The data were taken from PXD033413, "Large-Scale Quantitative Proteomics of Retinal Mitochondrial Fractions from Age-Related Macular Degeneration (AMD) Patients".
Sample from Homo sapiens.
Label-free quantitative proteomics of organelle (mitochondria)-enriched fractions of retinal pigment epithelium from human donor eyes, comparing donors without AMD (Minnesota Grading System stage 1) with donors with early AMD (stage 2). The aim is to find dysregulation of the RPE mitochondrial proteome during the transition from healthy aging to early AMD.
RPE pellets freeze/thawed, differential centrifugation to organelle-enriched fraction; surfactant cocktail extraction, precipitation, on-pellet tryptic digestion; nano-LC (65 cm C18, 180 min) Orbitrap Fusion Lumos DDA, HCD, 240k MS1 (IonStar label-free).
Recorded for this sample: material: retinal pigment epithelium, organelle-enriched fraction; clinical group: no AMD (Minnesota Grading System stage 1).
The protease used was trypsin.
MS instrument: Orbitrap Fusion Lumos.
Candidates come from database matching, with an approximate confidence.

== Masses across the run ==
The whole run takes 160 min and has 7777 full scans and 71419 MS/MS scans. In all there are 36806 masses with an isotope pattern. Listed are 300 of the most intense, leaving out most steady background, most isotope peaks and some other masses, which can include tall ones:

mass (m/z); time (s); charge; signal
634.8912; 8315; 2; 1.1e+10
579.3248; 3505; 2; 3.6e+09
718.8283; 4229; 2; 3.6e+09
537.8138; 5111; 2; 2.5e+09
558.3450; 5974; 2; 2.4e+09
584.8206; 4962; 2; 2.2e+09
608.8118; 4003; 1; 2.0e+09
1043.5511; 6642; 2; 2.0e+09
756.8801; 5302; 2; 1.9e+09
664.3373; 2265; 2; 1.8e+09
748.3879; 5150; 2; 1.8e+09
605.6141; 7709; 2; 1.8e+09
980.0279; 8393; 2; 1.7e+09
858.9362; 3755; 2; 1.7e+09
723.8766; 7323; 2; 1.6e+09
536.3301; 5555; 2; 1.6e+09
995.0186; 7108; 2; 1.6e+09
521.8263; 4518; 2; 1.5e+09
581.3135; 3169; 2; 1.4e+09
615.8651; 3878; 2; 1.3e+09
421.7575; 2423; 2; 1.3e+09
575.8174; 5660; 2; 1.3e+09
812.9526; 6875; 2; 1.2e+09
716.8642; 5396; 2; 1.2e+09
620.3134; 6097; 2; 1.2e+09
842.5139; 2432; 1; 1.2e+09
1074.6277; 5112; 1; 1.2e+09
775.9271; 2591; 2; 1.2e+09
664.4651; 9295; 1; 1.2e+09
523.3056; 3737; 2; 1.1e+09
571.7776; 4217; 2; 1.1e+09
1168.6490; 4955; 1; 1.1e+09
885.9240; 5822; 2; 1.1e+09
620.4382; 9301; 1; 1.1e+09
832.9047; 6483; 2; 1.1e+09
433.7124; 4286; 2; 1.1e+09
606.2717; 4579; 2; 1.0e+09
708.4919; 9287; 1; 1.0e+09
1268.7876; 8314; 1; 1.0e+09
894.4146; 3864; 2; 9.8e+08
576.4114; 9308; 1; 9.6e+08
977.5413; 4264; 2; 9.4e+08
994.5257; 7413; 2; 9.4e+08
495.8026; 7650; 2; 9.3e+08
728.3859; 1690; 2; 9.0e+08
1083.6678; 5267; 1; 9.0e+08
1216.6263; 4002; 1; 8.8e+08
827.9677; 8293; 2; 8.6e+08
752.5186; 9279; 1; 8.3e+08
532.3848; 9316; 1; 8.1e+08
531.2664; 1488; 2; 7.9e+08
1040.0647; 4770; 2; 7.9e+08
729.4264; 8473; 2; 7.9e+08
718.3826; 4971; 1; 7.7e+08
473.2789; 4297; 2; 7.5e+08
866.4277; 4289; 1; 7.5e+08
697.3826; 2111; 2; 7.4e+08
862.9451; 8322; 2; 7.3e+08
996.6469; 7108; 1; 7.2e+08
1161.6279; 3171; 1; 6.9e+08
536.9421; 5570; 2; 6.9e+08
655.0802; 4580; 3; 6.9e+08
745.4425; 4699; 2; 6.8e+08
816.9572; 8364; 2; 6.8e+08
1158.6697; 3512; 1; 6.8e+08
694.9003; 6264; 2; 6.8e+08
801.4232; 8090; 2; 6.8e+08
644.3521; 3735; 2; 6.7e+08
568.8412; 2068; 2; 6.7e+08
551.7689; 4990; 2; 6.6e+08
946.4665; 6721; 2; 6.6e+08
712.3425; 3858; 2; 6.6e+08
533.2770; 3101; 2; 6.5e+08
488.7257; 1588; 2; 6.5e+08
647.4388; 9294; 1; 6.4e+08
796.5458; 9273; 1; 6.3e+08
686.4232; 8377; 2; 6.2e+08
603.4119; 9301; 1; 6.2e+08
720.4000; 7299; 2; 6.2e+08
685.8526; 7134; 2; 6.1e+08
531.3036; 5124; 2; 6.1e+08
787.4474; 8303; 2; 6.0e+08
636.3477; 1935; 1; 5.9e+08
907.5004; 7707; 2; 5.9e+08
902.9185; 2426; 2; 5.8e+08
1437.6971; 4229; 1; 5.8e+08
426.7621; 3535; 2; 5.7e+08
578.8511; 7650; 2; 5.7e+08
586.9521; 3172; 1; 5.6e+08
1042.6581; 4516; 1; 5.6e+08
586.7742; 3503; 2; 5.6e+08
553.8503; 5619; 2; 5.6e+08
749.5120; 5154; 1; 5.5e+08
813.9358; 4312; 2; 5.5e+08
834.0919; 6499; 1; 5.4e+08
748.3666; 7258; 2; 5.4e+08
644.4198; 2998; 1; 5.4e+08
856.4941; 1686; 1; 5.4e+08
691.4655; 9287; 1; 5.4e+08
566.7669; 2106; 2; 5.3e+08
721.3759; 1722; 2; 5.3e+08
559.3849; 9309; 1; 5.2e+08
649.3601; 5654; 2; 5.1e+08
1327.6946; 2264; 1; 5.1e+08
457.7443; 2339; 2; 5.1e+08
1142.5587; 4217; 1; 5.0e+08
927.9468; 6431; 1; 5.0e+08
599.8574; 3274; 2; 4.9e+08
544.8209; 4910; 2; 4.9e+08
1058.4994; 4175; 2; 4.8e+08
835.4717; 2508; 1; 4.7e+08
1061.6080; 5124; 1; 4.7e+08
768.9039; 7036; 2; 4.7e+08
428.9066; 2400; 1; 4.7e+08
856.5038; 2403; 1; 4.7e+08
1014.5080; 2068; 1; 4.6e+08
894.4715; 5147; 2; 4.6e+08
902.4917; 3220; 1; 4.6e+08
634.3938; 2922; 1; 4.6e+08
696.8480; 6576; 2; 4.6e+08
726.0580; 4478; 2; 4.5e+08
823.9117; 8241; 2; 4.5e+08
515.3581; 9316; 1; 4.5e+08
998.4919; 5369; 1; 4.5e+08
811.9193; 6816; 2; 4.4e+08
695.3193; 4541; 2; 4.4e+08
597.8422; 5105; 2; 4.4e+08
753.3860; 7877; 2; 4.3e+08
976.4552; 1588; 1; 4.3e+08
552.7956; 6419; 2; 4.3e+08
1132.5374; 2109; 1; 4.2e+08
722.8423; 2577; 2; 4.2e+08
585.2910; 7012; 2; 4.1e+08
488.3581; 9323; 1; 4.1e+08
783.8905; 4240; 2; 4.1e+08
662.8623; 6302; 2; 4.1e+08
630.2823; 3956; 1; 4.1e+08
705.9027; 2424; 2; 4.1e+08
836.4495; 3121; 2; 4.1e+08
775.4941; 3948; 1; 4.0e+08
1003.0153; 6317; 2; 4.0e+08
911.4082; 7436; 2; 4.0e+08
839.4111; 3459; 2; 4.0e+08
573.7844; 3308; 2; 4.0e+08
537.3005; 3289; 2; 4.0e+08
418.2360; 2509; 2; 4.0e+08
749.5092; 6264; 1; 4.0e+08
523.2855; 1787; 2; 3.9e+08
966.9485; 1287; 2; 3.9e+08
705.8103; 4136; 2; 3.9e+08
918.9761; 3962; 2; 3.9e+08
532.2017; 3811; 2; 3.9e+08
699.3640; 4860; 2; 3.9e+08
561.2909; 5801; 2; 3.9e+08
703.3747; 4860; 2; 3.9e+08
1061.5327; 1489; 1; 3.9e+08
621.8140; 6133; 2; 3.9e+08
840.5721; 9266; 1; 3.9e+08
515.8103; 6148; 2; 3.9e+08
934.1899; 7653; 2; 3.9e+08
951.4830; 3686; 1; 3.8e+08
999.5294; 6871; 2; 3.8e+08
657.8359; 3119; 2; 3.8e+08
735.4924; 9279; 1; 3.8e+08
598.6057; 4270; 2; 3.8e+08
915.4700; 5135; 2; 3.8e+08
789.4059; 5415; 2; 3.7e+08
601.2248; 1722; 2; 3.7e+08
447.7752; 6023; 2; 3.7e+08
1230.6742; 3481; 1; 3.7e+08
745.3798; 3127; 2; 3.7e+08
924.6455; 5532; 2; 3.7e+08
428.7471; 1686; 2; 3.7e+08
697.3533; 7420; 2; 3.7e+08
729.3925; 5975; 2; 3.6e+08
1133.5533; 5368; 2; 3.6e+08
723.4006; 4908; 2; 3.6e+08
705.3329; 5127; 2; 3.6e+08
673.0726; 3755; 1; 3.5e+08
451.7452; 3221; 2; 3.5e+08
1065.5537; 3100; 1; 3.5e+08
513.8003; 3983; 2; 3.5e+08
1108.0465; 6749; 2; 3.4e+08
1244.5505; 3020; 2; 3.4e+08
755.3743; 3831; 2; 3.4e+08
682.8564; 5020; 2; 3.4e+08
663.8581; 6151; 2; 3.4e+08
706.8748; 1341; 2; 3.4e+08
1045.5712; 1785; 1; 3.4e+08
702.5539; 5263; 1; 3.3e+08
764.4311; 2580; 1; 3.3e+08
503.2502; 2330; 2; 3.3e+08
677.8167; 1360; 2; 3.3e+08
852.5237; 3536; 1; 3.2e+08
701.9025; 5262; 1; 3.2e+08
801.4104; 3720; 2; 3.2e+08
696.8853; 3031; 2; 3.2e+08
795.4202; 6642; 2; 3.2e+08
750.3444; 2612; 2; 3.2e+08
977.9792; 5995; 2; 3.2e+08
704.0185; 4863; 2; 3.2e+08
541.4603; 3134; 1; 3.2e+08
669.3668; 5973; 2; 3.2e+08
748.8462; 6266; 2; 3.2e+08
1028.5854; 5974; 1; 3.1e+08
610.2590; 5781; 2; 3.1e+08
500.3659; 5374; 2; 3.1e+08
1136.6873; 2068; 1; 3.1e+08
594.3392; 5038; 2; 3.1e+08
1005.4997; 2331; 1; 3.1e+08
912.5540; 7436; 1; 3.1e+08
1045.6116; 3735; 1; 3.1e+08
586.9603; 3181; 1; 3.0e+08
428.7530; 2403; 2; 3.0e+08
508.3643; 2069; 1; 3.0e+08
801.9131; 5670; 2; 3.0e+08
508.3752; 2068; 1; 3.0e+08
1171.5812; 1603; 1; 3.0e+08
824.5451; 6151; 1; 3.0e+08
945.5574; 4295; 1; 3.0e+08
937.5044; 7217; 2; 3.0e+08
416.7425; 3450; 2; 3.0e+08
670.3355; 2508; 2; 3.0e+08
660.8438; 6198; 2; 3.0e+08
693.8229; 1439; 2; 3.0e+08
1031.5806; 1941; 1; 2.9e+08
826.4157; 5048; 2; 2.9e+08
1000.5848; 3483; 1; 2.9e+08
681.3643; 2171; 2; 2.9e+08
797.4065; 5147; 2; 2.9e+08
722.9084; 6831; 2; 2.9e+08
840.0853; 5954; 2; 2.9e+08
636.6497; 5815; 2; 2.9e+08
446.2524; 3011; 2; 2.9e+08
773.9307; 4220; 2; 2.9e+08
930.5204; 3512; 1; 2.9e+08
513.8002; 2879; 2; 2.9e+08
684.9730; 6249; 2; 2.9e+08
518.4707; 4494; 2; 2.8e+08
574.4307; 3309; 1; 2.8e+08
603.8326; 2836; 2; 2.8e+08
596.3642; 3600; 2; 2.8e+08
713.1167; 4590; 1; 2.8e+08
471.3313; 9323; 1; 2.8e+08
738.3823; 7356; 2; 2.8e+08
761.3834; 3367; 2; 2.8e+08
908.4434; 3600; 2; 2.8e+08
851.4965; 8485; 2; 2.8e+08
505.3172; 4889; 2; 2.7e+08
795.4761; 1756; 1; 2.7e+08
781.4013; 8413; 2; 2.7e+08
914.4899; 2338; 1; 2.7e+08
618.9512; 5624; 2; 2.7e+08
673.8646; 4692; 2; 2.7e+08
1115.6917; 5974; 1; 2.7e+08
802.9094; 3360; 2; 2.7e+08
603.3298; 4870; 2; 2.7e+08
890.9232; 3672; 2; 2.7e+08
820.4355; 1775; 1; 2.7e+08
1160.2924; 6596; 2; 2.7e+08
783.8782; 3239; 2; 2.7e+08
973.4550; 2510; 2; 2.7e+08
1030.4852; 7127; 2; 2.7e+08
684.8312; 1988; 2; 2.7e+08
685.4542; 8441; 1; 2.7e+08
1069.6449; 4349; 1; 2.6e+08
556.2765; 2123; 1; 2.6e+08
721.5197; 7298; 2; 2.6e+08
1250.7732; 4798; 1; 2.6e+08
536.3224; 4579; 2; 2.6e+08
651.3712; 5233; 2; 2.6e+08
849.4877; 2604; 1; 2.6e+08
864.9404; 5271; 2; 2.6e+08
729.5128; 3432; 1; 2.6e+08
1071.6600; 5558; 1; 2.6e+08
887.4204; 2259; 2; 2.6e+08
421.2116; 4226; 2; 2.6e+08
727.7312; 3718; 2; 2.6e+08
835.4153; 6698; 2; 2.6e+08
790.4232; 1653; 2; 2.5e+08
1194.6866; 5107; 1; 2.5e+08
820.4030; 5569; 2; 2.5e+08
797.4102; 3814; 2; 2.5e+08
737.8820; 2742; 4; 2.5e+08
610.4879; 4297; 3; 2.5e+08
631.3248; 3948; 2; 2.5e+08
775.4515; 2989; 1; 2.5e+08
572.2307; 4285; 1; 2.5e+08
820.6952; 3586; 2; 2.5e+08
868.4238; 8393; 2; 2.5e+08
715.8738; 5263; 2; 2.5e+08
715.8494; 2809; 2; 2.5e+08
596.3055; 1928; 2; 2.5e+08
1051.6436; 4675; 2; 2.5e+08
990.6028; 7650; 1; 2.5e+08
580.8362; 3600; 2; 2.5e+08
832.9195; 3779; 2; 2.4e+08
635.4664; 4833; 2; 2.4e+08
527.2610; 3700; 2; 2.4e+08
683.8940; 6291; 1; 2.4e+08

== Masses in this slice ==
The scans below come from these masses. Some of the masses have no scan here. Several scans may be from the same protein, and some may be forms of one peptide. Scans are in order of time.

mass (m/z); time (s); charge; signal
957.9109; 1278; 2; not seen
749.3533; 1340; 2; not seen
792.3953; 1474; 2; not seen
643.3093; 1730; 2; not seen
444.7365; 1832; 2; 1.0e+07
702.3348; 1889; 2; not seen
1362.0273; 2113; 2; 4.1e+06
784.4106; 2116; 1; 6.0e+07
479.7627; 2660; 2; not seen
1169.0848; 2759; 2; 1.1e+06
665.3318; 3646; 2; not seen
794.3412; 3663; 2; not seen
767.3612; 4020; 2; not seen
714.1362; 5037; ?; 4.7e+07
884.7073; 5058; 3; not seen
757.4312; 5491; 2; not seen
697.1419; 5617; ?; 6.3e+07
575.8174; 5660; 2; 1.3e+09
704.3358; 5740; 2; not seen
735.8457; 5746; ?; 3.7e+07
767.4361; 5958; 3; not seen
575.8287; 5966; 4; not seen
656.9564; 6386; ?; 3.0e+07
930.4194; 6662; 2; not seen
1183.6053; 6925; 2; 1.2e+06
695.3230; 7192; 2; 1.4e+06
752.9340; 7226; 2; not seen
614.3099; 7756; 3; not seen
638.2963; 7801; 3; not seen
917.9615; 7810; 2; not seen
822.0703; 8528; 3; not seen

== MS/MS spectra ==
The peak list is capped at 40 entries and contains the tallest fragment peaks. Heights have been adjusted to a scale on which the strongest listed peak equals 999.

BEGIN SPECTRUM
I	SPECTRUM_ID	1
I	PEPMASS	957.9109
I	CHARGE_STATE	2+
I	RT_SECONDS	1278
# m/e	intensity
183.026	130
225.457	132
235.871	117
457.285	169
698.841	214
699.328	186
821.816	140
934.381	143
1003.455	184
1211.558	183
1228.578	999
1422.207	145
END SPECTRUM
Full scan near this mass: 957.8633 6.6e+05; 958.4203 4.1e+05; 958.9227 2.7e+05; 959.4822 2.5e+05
Suggested sequence: EC(+57.02)DNPAPQNGGASC(+57.02)PGRK
Est. probability: 60%
Also possible: none
Protein: Complement component C8 alpha chain (C8A, P07357), if the peptide is right
Peak identities:
  457.285 y(4)
  1003.455 y(10)
  1228.578 y(12)
  698.841 y(14)^2
  1211.558 y(12)-NH3

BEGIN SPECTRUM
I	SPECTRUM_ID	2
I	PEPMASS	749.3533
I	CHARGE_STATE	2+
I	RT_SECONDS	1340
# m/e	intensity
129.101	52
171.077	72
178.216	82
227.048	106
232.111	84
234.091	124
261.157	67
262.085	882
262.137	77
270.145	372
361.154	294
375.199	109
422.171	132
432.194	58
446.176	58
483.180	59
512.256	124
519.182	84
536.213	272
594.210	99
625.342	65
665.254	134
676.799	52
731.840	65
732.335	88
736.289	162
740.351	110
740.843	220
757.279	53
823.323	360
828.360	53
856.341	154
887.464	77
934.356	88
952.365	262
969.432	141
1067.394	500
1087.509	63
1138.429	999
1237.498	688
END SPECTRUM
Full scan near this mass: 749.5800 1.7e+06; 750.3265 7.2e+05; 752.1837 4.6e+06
Suggested sequence: QGC(+57.02)HQYVIHNNK
Est. probability: 99%
Also possible: none
Protein: Insulin receptor (INSR, P06213)
Peak identities:
  261.157 y(2)
  375.199 y(3)
  512.256 y(4)
  625.342 y(5)
  887.464 y(7)
  483.180 b(4)
  129.101 y(1)-H2O
  676.799 y(11)-NH3^2
  594.210 b(5)-NH3
  757.279 b(6)-NH3
  856.341 b(7)-NH3
  969.432 b(8)-NH3
  740.351 prec-H2O^2
  740.843 prec-NH3^2
Probably mixed in: TC(+57.02)VADESAENC(+57.02)DK, 2+, precursor 749.79. Ions: b(2) 262.085, b(3) 361.154, y(3) 422.171, b(4) 432.194, y(4) 536.213, y(5) 665.254, y(6) 736.289, y(7) 823.323, y(8) 952.365, y(9) 1067.394, y(10) 1138.429, y(11) 1237.498

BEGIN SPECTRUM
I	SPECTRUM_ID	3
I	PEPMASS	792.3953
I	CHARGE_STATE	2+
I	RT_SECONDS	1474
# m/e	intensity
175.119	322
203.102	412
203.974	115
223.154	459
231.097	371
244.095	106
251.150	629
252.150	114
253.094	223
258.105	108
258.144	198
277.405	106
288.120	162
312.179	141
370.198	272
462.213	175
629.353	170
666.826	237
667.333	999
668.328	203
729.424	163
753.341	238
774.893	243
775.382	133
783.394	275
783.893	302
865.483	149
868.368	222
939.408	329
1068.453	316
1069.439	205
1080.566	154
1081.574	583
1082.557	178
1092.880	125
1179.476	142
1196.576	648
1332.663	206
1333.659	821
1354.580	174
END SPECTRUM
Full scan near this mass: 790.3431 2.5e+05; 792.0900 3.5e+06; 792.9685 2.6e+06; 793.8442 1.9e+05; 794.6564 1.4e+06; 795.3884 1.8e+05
Suggested sequence: HLHDSQ(+0.98)HVAVFHR
Est. probability: 95%
Also possible: none
Protein: Palmitoyl thioesterase CPT1C (CPT1C, Q8TCG5)
Peak identities:
  175.119 y(1)
  312.179 y(2)
  629.353 y(5)
  865.483 y(7)
  1081.574 y(9)
  1196.576 y(10)
  1333.659 y(11)
  667.333 y(11)^2
  251.150 b(2)
  370.198 b(3)-H2O
  223.154 a(2)
  783.394 prec-H2O^2
  783.893 prec-NH3^2
  253.094 internal HD

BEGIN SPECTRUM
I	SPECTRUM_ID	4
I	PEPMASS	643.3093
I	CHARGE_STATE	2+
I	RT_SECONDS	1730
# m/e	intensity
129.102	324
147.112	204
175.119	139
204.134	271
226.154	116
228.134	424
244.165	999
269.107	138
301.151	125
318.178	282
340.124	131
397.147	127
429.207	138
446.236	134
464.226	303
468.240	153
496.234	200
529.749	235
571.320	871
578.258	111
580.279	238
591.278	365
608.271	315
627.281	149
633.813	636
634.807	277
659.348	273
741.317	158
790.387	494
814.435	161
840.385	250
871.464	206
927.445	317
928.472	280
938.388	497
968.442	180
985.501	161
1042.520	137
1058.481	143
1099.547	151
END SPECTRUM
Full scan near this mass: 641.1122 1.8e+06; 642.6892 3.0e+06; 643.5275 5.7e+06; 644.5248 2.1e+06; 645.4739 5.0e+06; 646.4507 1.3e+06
Suggested sequence: LNMHMNVQNGK
Est. probability: 99%
Also possible: none
Protein: Amyloid-beta precursor protein (APP, P05067)
Peak identities:
  147.112 y(1)
  204.134 y(2)
  318.178 y(3)
  446.236 y(4)
  659.348 y(6)
  790.387 y(7)
  927.445 y(8)
  464.226 y(8)^2
  1058.481 y(9)
  529.749 y(9)^2
  228.134 b(2)
  496.234 b(4)
  741.317 b(6)
  840.385 b(7)
  968.442 b(8)
  129.102 y(1)-H2O
  301.151 y(3)-NH3
  429.207 y(4)-NH3
  578.258 y(10)-NH3^2
  468.240 a(4)
  269.107 internal MH

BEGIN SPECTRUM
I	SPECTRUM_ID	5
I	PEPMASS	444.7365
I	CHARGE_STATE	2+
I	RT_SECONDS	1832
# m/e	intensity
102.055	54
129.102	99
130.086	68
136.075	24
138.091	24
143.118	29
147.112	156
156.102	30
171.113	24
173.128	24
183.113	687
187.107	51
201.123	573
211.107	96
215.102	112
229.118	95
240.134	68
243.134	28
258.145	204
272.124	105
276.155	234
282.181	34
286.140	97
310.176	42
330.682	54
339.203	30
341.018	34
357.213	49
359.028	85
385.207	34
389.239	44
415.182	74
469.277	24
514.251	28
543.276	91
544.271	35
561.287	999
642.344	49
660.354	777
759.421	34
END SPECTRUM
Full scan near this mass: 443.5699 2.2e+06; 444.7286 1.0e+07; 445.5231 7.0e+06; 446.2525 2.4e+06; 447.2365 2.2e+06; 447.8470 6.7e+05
Suggested sequence: EVVDGLEK
Est. probability: 99%
Also possible: none
Protein: Catechol O-methyltransferase (COMT, P21964)
Peak identities:
  147.112 y(1)
  276.155 y(2)
  389.239 y(3)
  561.287 y(5)
  660.354 y(6)
  330.682 y(6)^2
  759.421 y(7)
  229.118 b(2)
  129.102 y(1)-H2O
  130.086 y(1)-NH3
  258.145 y(2)-H2O
  543.276 y(5)-H2O
  642.344 y(6)-H2O
  211.107 b(2)-H2O
  310.176 b(3)-H2O
  102.055 a(1)
  201.123 a(2)
  143.118 internal GL-CO
  171.113 internal GL
  187.107 internal VD-CO
  215.102 internal VD
  243.134 internal LE
  272.124 internal VDG
  286.140 internal DGL
  385.207 internal VDGL
  415.182 internal DGLE

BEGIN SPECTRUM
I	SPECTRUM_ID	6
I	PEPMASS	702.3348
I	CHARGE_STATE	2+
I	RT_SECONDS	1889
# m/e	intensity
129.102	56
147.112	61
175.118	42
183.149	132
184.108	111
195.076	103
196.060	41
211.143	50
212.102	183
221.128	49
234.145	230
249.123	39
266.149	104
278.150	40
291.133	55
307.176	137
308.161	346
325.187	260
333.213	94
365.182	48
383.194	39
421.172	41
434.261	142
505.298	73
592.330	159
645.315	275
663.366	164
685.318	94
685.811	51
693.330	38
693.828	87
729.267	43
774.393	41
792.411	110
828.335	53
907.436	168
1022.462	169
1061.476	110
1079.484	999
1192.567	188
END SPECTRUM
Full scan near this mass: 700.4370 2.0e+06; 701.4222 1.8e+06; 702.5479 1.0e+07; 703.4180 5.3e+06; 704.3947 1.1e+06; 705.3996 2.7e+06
Suggested sequence: NPLGDDEASATVSK
Est. probability: 99%
Also possible: none
Protein: Rhodopsin (RHO, P08100)
Peak identities:
  147.112 y(1)
  234.145 y(2)
  333.213 y(3)
  434.261 y(4)
  505.298 y(5)
  592.330 y(6)
  663.366 y(7)
  792.411 y(8)
  907.436 y(9)
  1022.462 y(10)
  1079.484 y(11)
  1192.567 y(12)
  645.315 y(13)^2
  212.102 b(2)
  325.187 b(3)
  129.102 y(1)-H2O
  774.393 y(8)-H2O
  1061.476 y(11)-H2O
  195.076 b(2)-NH3
  307.176 b(3)-H2O
  308.161 b(3)-NH3
  365.182 b(4)-NH3
  184.108 a(2)
  693.330 prec-H2O^2
  693.828 prec-NH3^2
  183.149 internal PL-CO
  211.143 internal PL
  383.194 internal PLGD

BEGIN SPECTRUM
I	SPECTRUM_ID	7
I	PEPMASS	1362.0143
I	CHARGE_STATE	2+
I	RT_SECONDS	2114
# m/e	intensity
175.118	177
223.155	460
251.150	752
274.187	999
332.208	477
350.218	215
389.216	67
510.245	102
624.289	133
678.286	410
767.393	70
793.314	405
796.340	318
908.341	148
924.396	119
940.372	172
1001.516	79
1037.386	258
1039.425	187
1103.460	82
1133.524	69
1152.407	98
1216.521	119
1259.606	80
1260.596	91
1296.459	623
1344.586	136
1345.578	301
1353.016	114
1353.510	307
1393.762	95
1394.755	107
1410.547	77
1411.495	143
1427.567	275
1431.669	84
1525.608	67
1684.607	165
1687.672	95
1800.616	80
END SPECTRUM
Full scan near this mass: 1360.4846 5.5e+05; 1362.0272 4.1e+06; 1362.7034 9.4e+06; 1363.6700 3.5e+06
Suggested sequence: HLVC(+57.02)NGDQDC(+57.02)LDGSDEDDC(+57.02)EDVR
Est. probability: 99%
Also possible: none
Protein: Complement component C8 alpha chain (C8A, P07357)
Peak identities:
  175.118 y(1)
  274.187 y(2)
  389.216 y(3)
  678.286 y(5)
  793.314 y(6)
  908.341 y(7)
  1037.386 y(8)
  1152.407 y(9)
  1296.459 y(11)
  1411.495 y(12)
  1684.607 y(14)
  251.150 b(2)
  350.218 b(3)
  510.245 b(4)
  624.289 b(5)
  796.340 b(7)
  924.396 b(8)
  1039.425 b(9)
  1427.567 b(12)
  332.208 b(3)-H2O
  1410.547 b(12)-NH3
  223.155 a(2)
  1353.016 prec-H2O^2
  1353.510 prec-NH3^2

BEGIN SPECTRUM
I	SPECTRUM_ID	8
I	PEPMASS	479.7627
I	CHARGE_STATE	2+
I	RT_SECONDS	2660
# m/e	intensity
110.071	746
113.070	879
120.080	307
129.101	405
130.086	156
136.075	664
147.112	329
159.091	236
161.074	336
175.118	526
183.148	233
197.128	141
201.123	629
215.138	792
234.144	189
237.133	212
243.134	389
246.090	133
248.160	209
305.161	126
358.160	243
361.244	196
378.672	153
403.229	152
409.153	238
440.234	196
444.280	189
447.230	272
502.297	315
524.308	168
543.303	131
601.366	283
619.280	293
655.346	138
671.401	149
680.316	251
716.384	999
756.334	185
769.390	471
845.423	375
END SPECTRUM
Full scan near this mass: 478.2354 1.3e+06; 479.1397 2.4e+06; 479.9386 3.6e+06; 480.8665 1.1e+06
Suggested sequence: LEDVVIDR
Est. probability: 99%
Also possible: none
Protein: Tyrosine-protein kinase Mer (MERTK, Q12866)
Peak identities:
  175.118 y(1)
  403.229 y(3)
  502.297 y(4)
  601.366 y(5)
  243.134 b(2)
  358.160 b(3)
  215.138 a(2)
Probably mixed in: GMNMYLTK, 2+, precursor 479.23. Ions: y(1) 147.112, y(2) 248.160, y(3) 361.244, y(4) 524.308, y(5) 655.346, y(6) 769.390

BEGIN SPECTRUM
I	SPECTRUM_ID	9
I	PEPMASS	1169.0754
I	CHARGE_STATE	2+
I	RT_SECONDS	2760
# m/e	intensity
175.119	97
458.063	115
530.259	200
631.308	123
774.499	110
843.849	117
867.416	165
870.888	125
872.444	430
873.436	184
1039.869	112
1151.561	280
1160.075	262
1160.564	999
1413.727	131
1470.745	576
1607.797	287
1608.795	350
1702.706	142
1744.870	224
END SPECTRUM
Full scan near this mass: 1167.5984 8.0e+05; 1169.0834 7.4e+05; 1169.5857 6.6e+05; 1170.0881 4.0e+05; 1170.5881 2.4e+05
Suggested sequence: QYTSIHHGVVEVDAAVTPEER
Est. probability: 90%
Also possible: none
Protein: Amyloid-beta precursor protein (APP, P05067)
Peak identities:
  175.119 y(1)
  530.259 y(4)
  631.308 y(5)
  872.444 y(8)
  1413.727 y(13)
  1470.745 y(14)
  1744.870 y(16)
  867.416 b(7)
  1607.797 b(15)
  1160.075 prec-H2O^2
  1160.564 prec-NH3^2
  1608.795 b(15) iso1

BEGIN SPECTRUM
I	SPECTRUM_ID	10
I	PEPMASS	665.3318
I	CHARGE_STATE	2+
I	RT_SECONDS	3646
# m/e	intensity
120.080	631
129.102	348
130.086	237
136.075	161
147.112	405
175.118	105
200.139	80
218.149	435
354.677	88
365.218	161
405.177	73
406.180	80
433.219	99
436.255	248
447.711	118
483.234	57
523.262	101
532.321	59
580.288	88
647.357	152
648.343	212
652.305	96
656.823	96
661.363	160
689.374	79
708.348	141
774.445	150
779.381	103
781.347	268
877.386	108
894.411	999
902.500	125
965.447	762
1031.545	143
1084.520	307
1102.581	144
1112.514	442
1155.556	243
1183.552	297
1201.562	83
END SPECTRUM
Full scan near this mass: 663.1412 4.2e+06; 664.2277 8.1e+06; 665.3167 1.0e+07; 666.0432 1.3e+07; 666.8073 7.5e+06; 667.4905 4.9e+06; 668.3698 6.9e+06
Suggested sequence: RFEFQADAFAK
Est. probability: 99%
Also possible: none
Protein: CAAX prenyl protease 1 homolog (ZMPSTE24, O75844)
Peak identities:
  147.112 y(1)
  218.149 y(2)
  365.218 y(3)
  436.255 y(4)
  433.219 b(3)
  580.288 b(4)
  708.348 b(5)
  354.677 b(5)^2
  779.381 b(6)
  894.411 b(7)
  447.711 b(7)^2
  965.447 b(8)
  1112.514 b(9)
  1183.552 b(10)
  129.102 y(1)-H2O
  130.086 y(1)-NH3
  200.139 y(2)-H2O
  1155.556 y(10)-H2O
  877.386 b(7)-NH3
  1084.520 a(9)
  656.823 prec-NH3^2
  405.177 internal EFQ
  120.080 imm. F

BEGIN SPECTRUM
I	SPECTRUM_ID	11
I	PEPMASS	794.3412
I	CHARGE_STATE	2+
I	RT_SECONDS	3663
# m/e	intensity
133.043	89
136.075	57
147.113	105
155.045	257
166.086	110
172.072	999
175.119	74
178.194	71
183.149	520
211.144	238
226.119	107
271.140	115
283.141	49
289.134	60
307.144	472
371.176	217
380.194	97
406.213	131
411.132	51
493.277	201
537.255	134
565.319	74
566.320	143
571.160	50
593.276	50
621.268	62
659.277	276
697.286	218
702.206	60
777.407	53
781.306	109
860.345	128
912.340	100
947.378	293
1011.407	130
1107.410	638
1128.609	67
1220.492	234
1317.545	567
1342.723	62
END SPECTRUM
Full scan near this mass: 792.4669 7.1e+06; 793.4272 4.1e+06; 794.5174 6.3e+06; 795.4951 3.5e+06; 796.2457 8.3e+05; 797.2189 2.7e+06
Suggested sequence: GNVPLC(+57.02)SYC(+57.02)MVC(+57.02)K
Est. probability: 99%
Also possible: none
Protein: Diacylglycerol kinase epsilon (DGKE, P52429)
Peak identities:
  147.113 y(1)
  307.144 y(2)
  406.213 y(3)
  537.255 y(4)
  697.286 y(5)
  860.345 y(6)
  947.378 y(7)
  1107.410 y(8)
  1220.492 y(9)
  1317.545 y(10)
  659.277 y(10)^2
  172.072 b(2)
  271.140 b(3)
  289.134 y(2)-H2O
  155.045 b(2)-NH3
  183.149 internal PL-CO
  211.144 internal PL
  371.176 internal PLC(+57.02)
  411.132 internal C(+57.02)SY
  571.160 internal C(+57.02)SYC(+57.02)
  621.268 internal PLC(+57.02)SY
  781.306 internal PLC(+57.02)SYC(+57.02)
  133.043 imm. C(cam)
  136.075 imm. Y

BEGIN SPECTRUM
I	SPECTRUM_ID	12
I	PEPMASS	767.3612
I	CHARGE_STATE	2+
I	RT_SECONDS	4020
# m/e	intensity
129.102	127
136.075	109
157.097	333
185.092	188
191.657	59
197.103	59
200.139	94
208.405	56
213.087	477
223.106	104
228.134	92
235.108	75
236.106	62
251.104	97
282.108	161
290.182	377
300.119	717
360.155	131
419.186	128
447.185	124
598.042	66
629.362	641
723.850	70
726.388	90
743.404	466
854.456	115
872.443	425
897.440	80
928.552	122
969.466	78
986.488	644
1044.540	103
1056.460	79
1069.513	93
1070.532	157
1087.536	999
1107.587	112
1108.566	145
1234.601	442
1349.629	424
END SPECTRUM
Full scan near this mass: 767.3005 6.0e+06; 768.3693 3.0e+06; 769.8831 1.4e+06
Suggested sequence: SPDFTNENPLETR(+14.02)
Est. probability: 80%
Also possible: SPDFTNENPLE(+14.02)TR 5%
Protein: Sodium/potassium-transporting ATPase subunit alpha-1 (ATP1A1, P05023)
Peak identities for the first candidate:
  290.182 y(2)
  629.362 y(5)
  743.404 y(6)
  872.443 y(7)
  986.488 y(8)
  1087.536 y(9)
  1234.601 y(10)
  1349.629 y(11)
  723.850 y(12)^2
  185.092 b(2)
  300.119 b(3)
  447.185 b(4)
  969.466 y(8)-NH3
  1069.513 y(9)-H2O
  282.108 b(3)-H2O
  157.097 a(2)
  213.087 internal PD
  360.155 internal PDF

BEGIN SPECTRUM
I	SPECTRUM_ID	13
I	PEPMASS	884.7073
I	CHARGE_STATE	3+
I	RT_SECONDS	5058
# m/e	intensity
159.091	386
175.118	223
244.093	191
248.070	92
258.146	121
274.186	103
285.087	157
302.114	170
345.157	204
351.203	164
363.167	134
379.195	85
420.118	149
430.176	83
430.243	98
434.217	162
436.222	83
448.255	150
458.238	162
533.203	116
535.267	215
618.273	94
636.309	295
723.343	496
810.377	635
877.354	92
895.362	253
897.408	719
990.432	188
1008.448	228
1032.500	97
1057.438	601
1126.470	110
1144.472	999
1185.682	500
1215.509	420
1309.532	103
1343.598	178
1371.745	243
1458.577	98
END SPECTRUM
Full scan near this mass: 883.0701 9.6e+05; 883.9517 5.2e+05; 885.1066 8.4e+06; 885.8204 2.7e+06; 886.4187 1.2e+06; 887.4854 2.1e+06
Suggested sequence: FGGTIC(+57.02)SGDIWDQASC(+57.02)SSSTTC(+57.02)VR
Est. probability: 99%
Also possible: none
Protein: Complement component C8 alpha chain (C8A, P07357)
Peak identities:
  175.118 y(1)
  274.186 y(2)
  434.217 y(3)
  535.267 y(4)
  636.309 y(5)
  723.343 y(6)
  810.377 y(7)
  897.408 y(8)
  1057.438 y(9)
  1144.472 y(10)
  1215.509 y(11)
  1458.577 y(13)
  363.167 b(4)
  895.362 b(9)
  1008.448 b(10)
  1126.470 y(10)-H2O
  345.157 b(4)-H2O
  458.238 b(5)-H2O
  618.273 b(6)-H2O
  877.354 b(9)-H2O
  990.432 b(10)-H2O
  244.093 internal DQ
  248.070 internal C(+57.02)S
  302.114 internal WD
  420.118 internal C(+57.02)SGD
  159.091 imm. W

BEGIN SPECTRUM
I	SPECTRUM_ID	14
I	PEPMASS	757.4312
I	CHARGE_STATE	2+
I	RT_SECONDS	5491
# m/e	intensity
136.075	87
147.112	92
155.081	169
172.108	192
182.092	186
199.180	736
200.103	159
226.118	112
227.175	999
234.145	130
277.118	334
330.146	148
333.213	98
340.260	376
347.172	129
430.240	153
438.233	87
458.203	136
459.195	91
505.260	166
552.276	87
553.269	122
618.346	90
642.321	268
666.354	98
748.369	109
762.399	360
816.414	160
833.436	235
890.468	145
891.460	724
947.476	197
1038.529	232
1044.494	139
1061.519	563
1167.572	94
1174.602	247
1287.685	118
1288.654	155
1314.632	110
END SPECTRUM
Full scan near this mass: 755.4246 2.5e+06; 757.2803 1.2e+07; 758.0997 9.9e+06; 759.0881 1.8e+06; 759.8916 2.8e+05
Suggested sequence: LLLINNAGSLGDVSK
Est. probability: 99%
Also possible: none
Protein: Sepiapterin reductase (SPR, P35270)
Peak identities:
  147.112 y(1)
  234.145 y(2)
  333.213 y(3)
  505.260 y(5)
  618.346 y(6)
  762.399 y(8)
  833.436 y(9)
  947.476 y(10)
  1061.519 y(11)
  1174.602 y(12)
  1287.685 y(13)
  227.175 b(2)
  340.260 b(3)
  816.414 y(9)-NH3
  1044.494 y(11)-NH3
  199.180 a(2)
Probably mixed in: QAFEFPQINYQK, 2+, precursor 756.88. Ions: b(2) 200.103, b(3) 347.172, y(3) 438.233, y(4) 552.276, y(7) 890.468

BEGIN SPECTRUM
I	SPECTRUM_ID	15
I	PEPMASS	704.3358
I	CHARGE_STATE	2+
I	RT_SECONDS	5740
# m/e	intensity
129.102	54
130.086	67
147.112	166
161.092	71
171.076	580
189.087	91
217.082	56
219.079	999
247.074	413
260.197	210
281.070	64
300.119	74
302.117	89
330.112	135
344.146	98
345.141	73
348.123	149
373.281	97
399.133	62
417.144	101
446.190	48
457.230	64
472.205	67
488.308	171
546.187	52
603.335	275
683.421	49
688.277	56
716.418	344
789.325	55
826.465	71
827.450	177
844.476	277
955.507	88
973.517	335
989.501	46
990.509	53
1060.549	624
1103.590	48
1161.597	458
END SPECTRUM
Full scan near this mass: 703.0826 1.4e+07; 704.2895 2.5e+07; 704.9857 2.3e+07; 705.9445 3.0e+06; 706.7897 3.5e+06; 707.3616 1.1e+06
Suggested sequence: DMTSEQLDDILK
Est. probability: 99%
Also possible: none
Protein: Sodium/potassium-transporting ATPase subunit alpha-1 (ATP1A1, P05023)
Peak identities:
  147.112 y(1)
  260.197 y(2)
  373.281 y(3)
  488.308 y(4)
  603.335 y(5)
  716.418 y(6)
  844.476 y(7)
  973.517 y(8)
  1060.549 y(9)
  1161.597 y(10)
  247.074 b(2)
  348.123 b(3)
  129.102 y(1)-H2O
  130.086 y(1)-NH3
  826.465 y(7)-H2O
  827.450 y(7)-NH3
  955.507 y(8)-H2O
  330.112 b(3)-H2O
  417.144 b(4)-H2O
  546.187 b(5)-H2O
  219.079 a(2)
  161.092 internal TS-CO
  171.076 internal TS-H2O
  189.087 internal TS
  217.082 internal SE
  344.146 internal LDD
  345.141 internal SEQ
  446.190 internal TSEQ
  457.230 internal LDDI
  472.205 internal QLDD

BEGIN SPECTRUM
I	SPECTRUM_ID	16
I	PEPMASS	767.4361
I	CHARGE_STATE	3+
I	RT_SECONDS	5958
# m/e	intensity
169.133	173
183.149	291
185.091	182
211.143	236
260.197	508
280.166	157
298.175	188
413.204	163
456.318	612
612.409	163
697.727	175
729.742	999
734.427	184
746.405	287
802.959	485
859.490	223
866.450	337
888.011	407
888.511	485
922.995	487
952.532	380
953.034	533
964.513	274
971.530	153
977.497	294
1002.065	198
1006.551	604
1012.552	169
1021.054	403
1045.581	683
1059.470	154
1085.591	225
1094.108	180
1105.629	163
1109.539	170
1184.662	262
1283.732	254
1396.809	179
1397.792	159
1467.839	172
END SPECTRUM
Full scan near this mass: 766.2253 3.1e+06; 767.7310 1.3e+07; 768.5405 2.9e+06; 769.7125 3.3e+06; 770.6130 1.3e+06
Suggested sequence: LPSVEGLHAIVVSDRDGVPVIK
Est. probability: 99%
Also possible: none
Protein: Ragulator complex protein LAMTOR3 (LAMTOR3, Q9UHA4)
Peak identities:
  260.197 y(2)
  456.318 y(4)
  612.409 y(6)
  1085.591 y(10)
  1184.662 y(11)
  1283.732 y(12)
  1396.809 y(13)
  1467.839 y(14)
  734.427 y(14)^2
  802.959 y(15)^2
  888.011 y(17)^2
  952.532 y(18)^2
  1002.065 y(19)^2
  1045.581 y(20)^2
  1094.108 y(21)^2
  729.742 y(21)^3
  211.143 b(2)
  298.175 b(3)
  922.995 b(18)^2
  971.530 b(19)^2
  1021.054 b(20)^2
  280.166 b(3)-H2O
  1012.552 b(20)-NH3^2
  183.149 a(2)
  185.091 internal PS
  413.204 internal PSVE
  888.511 y(17)^2 iso1
  953.034 y(18)^2 iso1
Probably mixed in: EADLVFISVNTPTK, 2+, precursor 767.41. Ions: y(7) 746.405, y(8) 859.490, y(9) 1006.551, y(10) 1105.629

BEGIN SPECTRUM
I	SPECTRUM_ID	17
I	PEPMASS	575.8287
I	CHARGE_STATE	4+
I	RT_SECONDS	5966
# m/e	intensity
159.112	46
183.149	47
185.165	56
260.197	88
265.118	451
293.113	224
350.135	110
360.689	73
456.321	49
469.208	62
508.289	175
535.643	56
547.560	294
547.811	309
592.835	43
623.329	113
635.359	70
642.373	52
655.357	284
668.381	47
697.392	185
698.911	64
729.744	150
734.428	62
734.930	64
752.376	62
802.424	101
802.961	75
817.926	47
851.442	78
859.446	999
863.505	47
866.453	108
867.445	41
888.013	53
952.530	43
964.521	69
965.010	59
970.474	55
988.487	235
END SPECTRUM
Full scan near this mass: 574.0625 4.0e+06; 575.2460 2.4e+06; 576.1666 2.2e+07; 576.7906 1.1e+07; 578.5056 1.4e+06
Same neutral mass as scan 16, in a different charge state and at about the same time. Recurring here: scan 16's y(2), y(4), y(14)^2, y(15)^2, y(17)^2, y(18)^2 and y(21)^3.
Suggested sequence: LPSVEGLHAIVVSDRDGVPVIK
Est. probability: 99%
Also possible: none
Protein: Ragulator complex protein LAMTOR3 (LAMTOR3, Q9UHA4)
Peak identities:
  260.197 y(2)
  456.321 y(4)
  592.835 y(11)^2
  642.373 y(12)^2
  698.911 y(13)^2
  734.428 y(14)^2
  802.961 y(15)^2
  535.643 y(15)^3
  888.013 y(17)^2
  952.530 y(18)^2
  635.359 y(18)^3
  668.381 y(19)^3
  697.392 y(20)^3
  729.744 y(21)^3
  547.560 y(21)^4
  183.149 a(2)
  547.811 y(21)^4 iso1
  734.930 y(14)^2 iso1
Probably mixed in: YEGFFGLYR, 2+, precursor 576.28. Ions: b(2) 293.113, b(3) 350.135, y(4) 508.289, y(5) 655.357, y(6) 802.424, y(7) 859.446, y(8) 988.487

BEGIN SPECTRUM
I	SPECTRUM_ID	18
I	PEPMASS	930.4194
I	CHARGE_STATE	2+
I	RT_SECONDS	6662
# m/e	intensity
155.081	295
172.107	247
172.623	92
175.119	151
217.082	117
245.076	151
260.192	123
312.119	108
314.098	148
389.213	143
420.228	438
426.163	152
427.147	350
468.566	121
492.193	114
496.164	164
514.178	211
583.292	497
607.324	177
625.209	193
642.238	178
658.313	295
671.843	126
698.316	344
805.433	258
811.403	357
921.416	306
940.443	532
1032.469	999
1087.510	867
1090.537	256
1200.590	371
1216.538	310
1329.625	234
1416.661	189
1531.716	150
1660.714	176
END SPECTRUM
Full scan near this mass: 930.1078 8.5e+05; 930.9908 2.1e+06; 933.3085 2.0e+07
Suggested sequence: QAEDSELFELDYC(+57.02)LK
Est. probability: 99%
Also possible: none
Protein: Insulin receptor (INSR, P06213)
Peak identities:
  260.192 y(2)
  420.228 y(3)
  583.292 y(4)
  698.316 y(5)
  811.403 y(6)
  940.443 y(7)
  1087.510 y(8)
  1200.590 y(9)
  1329.625 y(10)
  1416.661 y(11)
  1531.716 y(12)
  1660.714 y(13)
  312.119 b(3)-NH3
  426.163 b(4)-H2O
  427.147 b(4)-NH3
  514.178 b(5)-NH3
  642.238 b(6)-H2O
  172.107 a(2)
  921.416 prec-H2O^2
  217.082 internal SE
  245.076 internal ED
Probably mixed in: TPPPPAMIPMGPAYNGYPGGYPGDVDR, 3+, precursor 929.77. Ions: y(1) 175.119, y(3) 389.213, y(6) 658.313, y(10) 1032.469, b(11) 1090.537

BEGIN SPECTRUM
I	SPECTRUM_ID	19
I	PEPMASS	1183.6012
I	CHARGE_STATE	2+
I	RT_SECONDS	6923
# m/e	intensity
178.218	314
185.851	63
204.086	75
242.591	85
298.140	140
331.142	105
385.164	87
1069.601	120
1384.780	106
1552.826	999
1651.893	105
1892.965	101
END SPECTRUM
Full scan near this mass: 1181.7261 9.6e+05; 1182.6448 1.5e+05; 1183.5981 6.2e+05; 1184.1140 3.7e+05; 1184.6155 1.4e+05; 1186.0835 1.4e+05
Suggested sequence: C(+57.02)AVPEASVPASVEPVEQLGSALR
Est. probability: 60%
Also possible: none
Protein: Protein shisa-5 (SHISA5, Q8N114), if the peptide is right
Peak identities:
  1069.601 y(10)
  1552.826 y(15)
  1651.893 y(16)
  331.142 b(3)
  298.140 internal PEA

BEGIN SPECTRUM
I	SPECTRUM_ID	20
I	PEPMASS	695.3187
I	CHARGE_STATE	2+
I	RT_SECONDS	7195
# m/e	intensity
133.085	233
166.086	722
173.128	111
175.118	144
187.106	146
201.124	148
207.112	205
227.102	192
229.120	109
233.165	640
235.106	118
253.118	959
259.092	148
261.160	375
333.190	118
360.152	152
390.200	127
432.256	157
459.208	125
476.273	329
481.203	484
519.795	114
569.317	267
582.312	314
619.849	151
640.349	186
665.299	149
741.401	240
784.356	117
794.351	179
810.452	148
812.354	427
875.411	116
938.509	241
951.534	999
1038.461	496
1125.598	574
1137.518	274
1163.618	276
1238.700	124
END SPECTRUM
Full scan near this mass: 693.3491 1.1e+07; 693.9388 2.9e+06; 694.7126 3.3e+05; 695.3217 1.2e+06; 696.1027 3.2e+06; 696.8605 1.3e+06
Suggested sequence: DDLHPSFPEVSF
Est. probability: 99%
Also possible: none
Protein: Insulin receptor (INSR, P06213)
Peak identities:
  166.086 y(1)
  253.118 y(2)
  481.203 b(4)
  812.354 b(7)
  1137.518 b(10)
  235.106 y(2)-H2O
  794.351 b(7)-H2O
  784.356 a(7)

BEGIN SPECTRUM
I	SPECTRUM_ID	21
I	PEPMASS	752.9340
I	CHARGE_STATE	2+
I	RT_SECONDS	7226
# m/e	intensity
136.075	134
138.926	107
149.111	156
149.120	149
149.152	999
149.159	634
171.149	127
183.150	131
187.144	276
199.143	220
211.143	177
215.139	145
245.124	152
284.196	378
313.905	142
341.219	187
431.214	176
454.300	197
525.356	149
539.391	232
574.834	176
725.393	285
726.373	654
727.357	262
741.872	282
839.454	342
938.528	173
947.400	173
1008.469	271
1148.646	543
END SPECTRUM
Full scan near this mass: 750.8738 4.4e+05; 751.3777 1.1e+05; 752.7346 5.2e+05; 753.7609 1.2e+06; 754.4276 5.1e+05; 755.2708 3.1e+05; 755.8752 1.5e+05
Suggested sequence: VVSAPLVLPWNPGR
Est. probability: 90%
Also possible: none
Protein: Leucine-rich repeat neuronal protein 2 (LRRN2, O75325)
Peak identities:
  726.373 y(6)
  839.454 y(7)
  938.528 y(8)
  1148.646 y(10)
  574.834 y(10)^2
  199.143 b(2)
  171.149 a(2)

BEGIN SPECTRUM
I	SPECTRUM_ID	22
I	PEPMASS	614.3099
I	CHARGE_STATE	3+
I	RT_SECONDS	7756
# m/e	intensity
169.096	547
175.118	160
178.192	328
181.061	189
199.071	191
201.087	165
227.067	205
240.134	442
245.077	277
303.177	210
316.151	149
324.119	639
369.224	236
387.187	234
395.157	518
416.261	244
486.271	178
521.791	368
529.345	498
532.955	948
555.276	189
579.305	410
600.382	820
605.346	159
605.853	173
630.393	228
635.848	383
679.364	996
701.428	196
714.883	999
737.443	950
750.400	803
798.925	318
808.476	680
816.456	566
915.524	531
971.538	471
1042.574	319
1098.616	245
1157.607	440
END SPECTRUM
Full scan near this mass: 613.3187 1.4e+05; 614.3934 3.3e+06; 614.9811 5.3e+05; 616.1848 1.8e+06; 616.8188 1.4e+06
Suggested sequence: EDPAASLDAYAHALLAGR
Est. probability: 99%
Also possible: none
Protein: Palmitoyl thioesterase CPT1C (CPT1C, Q8TCG5)
Peak identities:
  175.118 y(1)
  303.177 y(3)
  416.261 y(4)
  529.345 y(5)
  600.382 y(6)
  737.443 y(7)
  369.224 y(7)^2
  808.476 y(8)
  971.538 y(9)
  486.271 y(9)^2
  1042.574 y(10)
  521.791 y(10)^2
  1157.607 y(11)
  579.305 y(11)^2
  635.848 y(12)^2
  679.364 y(13)^2
  714.883 y(14)^2
  750.400 y(15)^2
  798.925 y(16)^2
  532.955 y(16)^3
  245.077 b(2)
  227.067 b(2)-H2O
  324.119 b(3)-H2O
  395.157 b(4)-H2O
  169.096 internal PA
  240.134 internal PAA
  316.151 internal SLD
  387.187 internal ASLD
  555.276 internal PAASLD

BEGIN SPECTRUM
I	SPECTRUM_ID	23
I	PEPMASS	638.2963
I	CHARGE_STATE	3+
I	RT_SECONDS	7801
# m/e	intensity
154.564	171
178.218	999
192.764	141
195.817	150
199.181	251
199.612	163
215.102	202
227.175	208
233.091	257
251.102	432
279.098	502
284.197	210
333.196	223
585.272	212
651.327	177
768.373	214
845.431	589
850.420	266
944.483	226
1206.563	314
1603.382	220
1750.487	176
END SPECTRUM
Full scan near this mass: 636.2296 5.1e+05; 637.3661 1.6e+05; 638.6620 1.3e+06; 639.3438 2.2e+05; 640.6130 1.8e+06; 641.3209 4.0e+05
Suggested sequence: YDVDTLDM(+15.99)VFLDHWK
Est. probability: 99%
Also possible: none
Protein: Catechol O-methyltransferase (COMT, P21964)
Peak identities:
  333.196 y(2)
  585.272 y(4)
  845.431 y(6)
  944.483 y(7)
  1206.563 y(9)
  768.373 y(12)^2
  279.098 b(2)
  651.327 y(10)-H2O^2
  251.102 a(2)
  215.102 internal DV

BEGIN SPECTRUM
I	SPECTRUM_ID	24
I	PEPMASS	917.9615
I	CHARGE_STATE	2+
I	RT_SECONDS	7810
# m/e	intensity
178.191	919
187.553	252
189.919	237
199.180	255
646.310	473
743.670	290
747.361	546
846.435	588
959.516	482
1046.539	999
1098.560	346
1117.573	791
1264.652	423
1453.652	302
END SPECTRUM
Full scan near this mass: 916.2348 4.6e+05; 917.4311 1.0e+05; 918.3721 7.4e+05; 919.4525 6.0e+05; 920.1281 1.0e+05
Suggested sequence: LLDDNFASIVTGVEEGR
Est. probability: 90%
Also possible: none
Protein: Sodium/potassium-transporting ATPase subunit alpha-1 (ATP1A1, P05023) (or a close relative)
Peak identities:
  646.310 y(6)
  747.361 y(7)
  846.435 y(8)
  959.516 y(9)
  1046.539 y(10)
  1117.573 y(11)
  1264.652 y(12)
  199.180 a(2)

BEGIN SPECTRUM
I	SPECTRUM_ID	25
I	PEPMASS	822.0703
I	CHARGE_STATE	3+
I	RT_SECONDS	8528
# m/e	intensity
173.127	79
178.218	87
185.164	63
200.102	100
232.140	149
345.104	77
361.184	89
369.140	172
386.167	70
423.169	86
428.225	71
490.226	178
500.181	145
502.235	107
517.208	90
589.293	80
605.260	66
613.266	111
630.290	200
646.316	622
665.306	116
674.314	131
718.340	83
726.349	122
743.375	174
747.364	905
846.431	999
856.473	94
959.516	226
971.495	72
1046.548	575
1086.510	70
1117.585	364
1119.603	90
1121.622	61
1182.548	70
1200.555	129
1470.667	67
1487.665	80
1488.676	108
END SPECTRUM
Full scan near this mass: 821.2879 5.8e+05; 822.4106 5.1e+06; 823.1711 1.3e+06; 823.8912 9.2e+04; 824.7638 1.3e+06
Relative to scan 24, this peptide measures about 629.28 Da heavier. Shared peaks include scan 24's y(6), y(7), y(8), y(9), y(10) and y(11).
Suggested sequence: QAADMILLDDNFASIVTGVEEGR
Est. probability: 99%
Also possible: none
Protein: Sodium/potassium-transporting ATPase subunit alpha-1 (ATP1A1, P05023) (or a close relative)
Peak identities:
  232.140 y(2)
  361.184 y(3)
  490.226 y(4)
  589.293 y(5)
  646.316 y(6)
  747.364 y(7)
  846.431 y(8)
  959.516 y(9)
  1046.548 y(10)
  1117.585 y(11)
  200.102 b(2)
  386.167 b(4)
  517.208 b(5)
  630.290 b(6)
  743.375 b(7)
  971.495 b(9)
  1086.510 b(10)
  1200.555 b(11)
  369.140 b(4)-NH3
  500.181 b(5)-NH3
  613.266 b(6)-NH3
  726.349 b(7)-NH3
  1182.548 b(11)-H2O
  1488.676 b(14)-NH3
  345.104 internal DDN

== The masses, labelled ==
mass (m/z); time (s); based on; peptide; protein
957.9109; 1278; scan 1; EC(+57.02)DNPAPQNGGASC(+57.02)PGRK (uncertain); C8A, if the peptide is right
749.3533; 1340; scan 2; QGC(+57.02)HQYVIHNNK; INSR
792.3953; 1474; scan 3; HLHDSQ(+0.98)HVAVFHR; CPT1C
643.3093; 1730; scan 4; LNMHMNVQNGK; APP
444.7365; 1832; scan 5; EVVDGLEK; COMT
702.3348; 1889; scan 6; NPLGDDEASATVSK; RHO
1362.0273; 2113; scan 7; HLVC(+57.02)NGDQDC(+57.02)LDGSDEDDC(+57.02)EDVR; C8A
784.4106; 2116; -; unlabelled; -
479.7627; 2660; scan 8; LEDVVIDR; MERTK
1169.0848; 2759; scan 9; QYTSIHHGVVEVDAAVTPEER; APP
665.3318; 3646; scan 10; RFEFQADAFAK; ZMPSTE24
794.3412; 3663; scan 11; GNVPLC(+57.02)SYC(+57.02)MVC(+57.02)K; DGKE
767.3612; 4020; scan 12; SPDFTNENPLETR(+14.02) (site uncertain); ATP1A1
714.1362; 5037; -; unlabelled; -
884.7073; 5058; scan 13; FGGTIC(+57.02)SGDIWDQASC(+57.02)SSSTTC(+57.02)VR; C8A
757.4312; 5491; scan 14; LLLINNAGSLGDVSK; SPR
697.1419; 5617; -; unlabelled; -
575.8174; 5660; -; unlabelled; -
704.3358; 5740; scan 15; DMTSEQLDDILK; ATP1A1
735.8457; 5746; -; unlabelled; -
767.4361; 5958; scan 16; LPSVEGLHAIVVSDRDGVPVIK; LAMTOR3
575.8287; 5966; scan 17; LPSVEGLHAIVVSDRDGVPVIK; LAMTOR3
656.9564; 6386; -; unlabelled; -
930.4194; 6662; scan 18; QAEDSELFELDYC(+57.02)LK; INSR
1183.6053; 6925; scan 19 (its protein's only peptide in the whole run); C(+57.02)AVPEASVPASVEPVEQLGSALR (uncertain); SHISA5, if the peptide is right (rests on one peptide)
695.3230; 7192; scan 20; DDLHPSFPEVSF; INSR
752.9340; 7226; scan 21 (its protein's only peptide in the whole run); VVSAPLVLPWNPGR; LRRN2 (rests on one peptide)
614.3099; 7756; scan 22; EDPAASLDAYAHALLAGR; CPT1C
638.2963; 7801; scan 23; YDVDTLDM(+15.99)VFLDHWK; COMT
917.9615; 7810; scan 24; LLDDNFASIVTGVEEGR; ATP1A1 (or a close relative)
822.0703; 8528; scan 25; QAADMILLDDNFASIVTGVEEGR; ATP1A1 (or a close relative)

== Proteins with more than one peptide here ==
- Scans 2, 18 and 20: 3 peptides of Insulin receptor (INSR, P06213). These scans cover residues 299-310, 662-676 and 1292-1303 of its 1382 residues.
- Scans 3 and 22: 2 peptides of Palmitoyl thioesterase CPT1C (CPT1C, Q8TCG5). These scans cover residues 326-338 and 427-444 of its 803 residues.
- Scans 4 and 9: 2 peptides of Amyloid-beta precursor protein (APP, P05067). These scans cover residues 41-51 and 727-747 of its 770 residues.
- Scans 5 and 23: 2 peptides of Catechol O-methyltransferase (COMT, P21964). These scans cover residues 180-194 and 252-259 of its 271 residues.
- Scans 7 and 13: 2 peptides of Complement component C8 alpha chain (C8A, P07357). These scans cover residues 69-92 and 112-134 of its 584 residues. Scan 1 may belong here too.
- Scans 12, 15, 24 and 25: 4 peptides of Sodium/potassium-transporting ATPase subunit alpha-1 (ATP1A1, P05023). These scans cover residues 228-240, 672-683 and 744-766 of its 1023 residues. 2 of the peptides could also come from a close relative.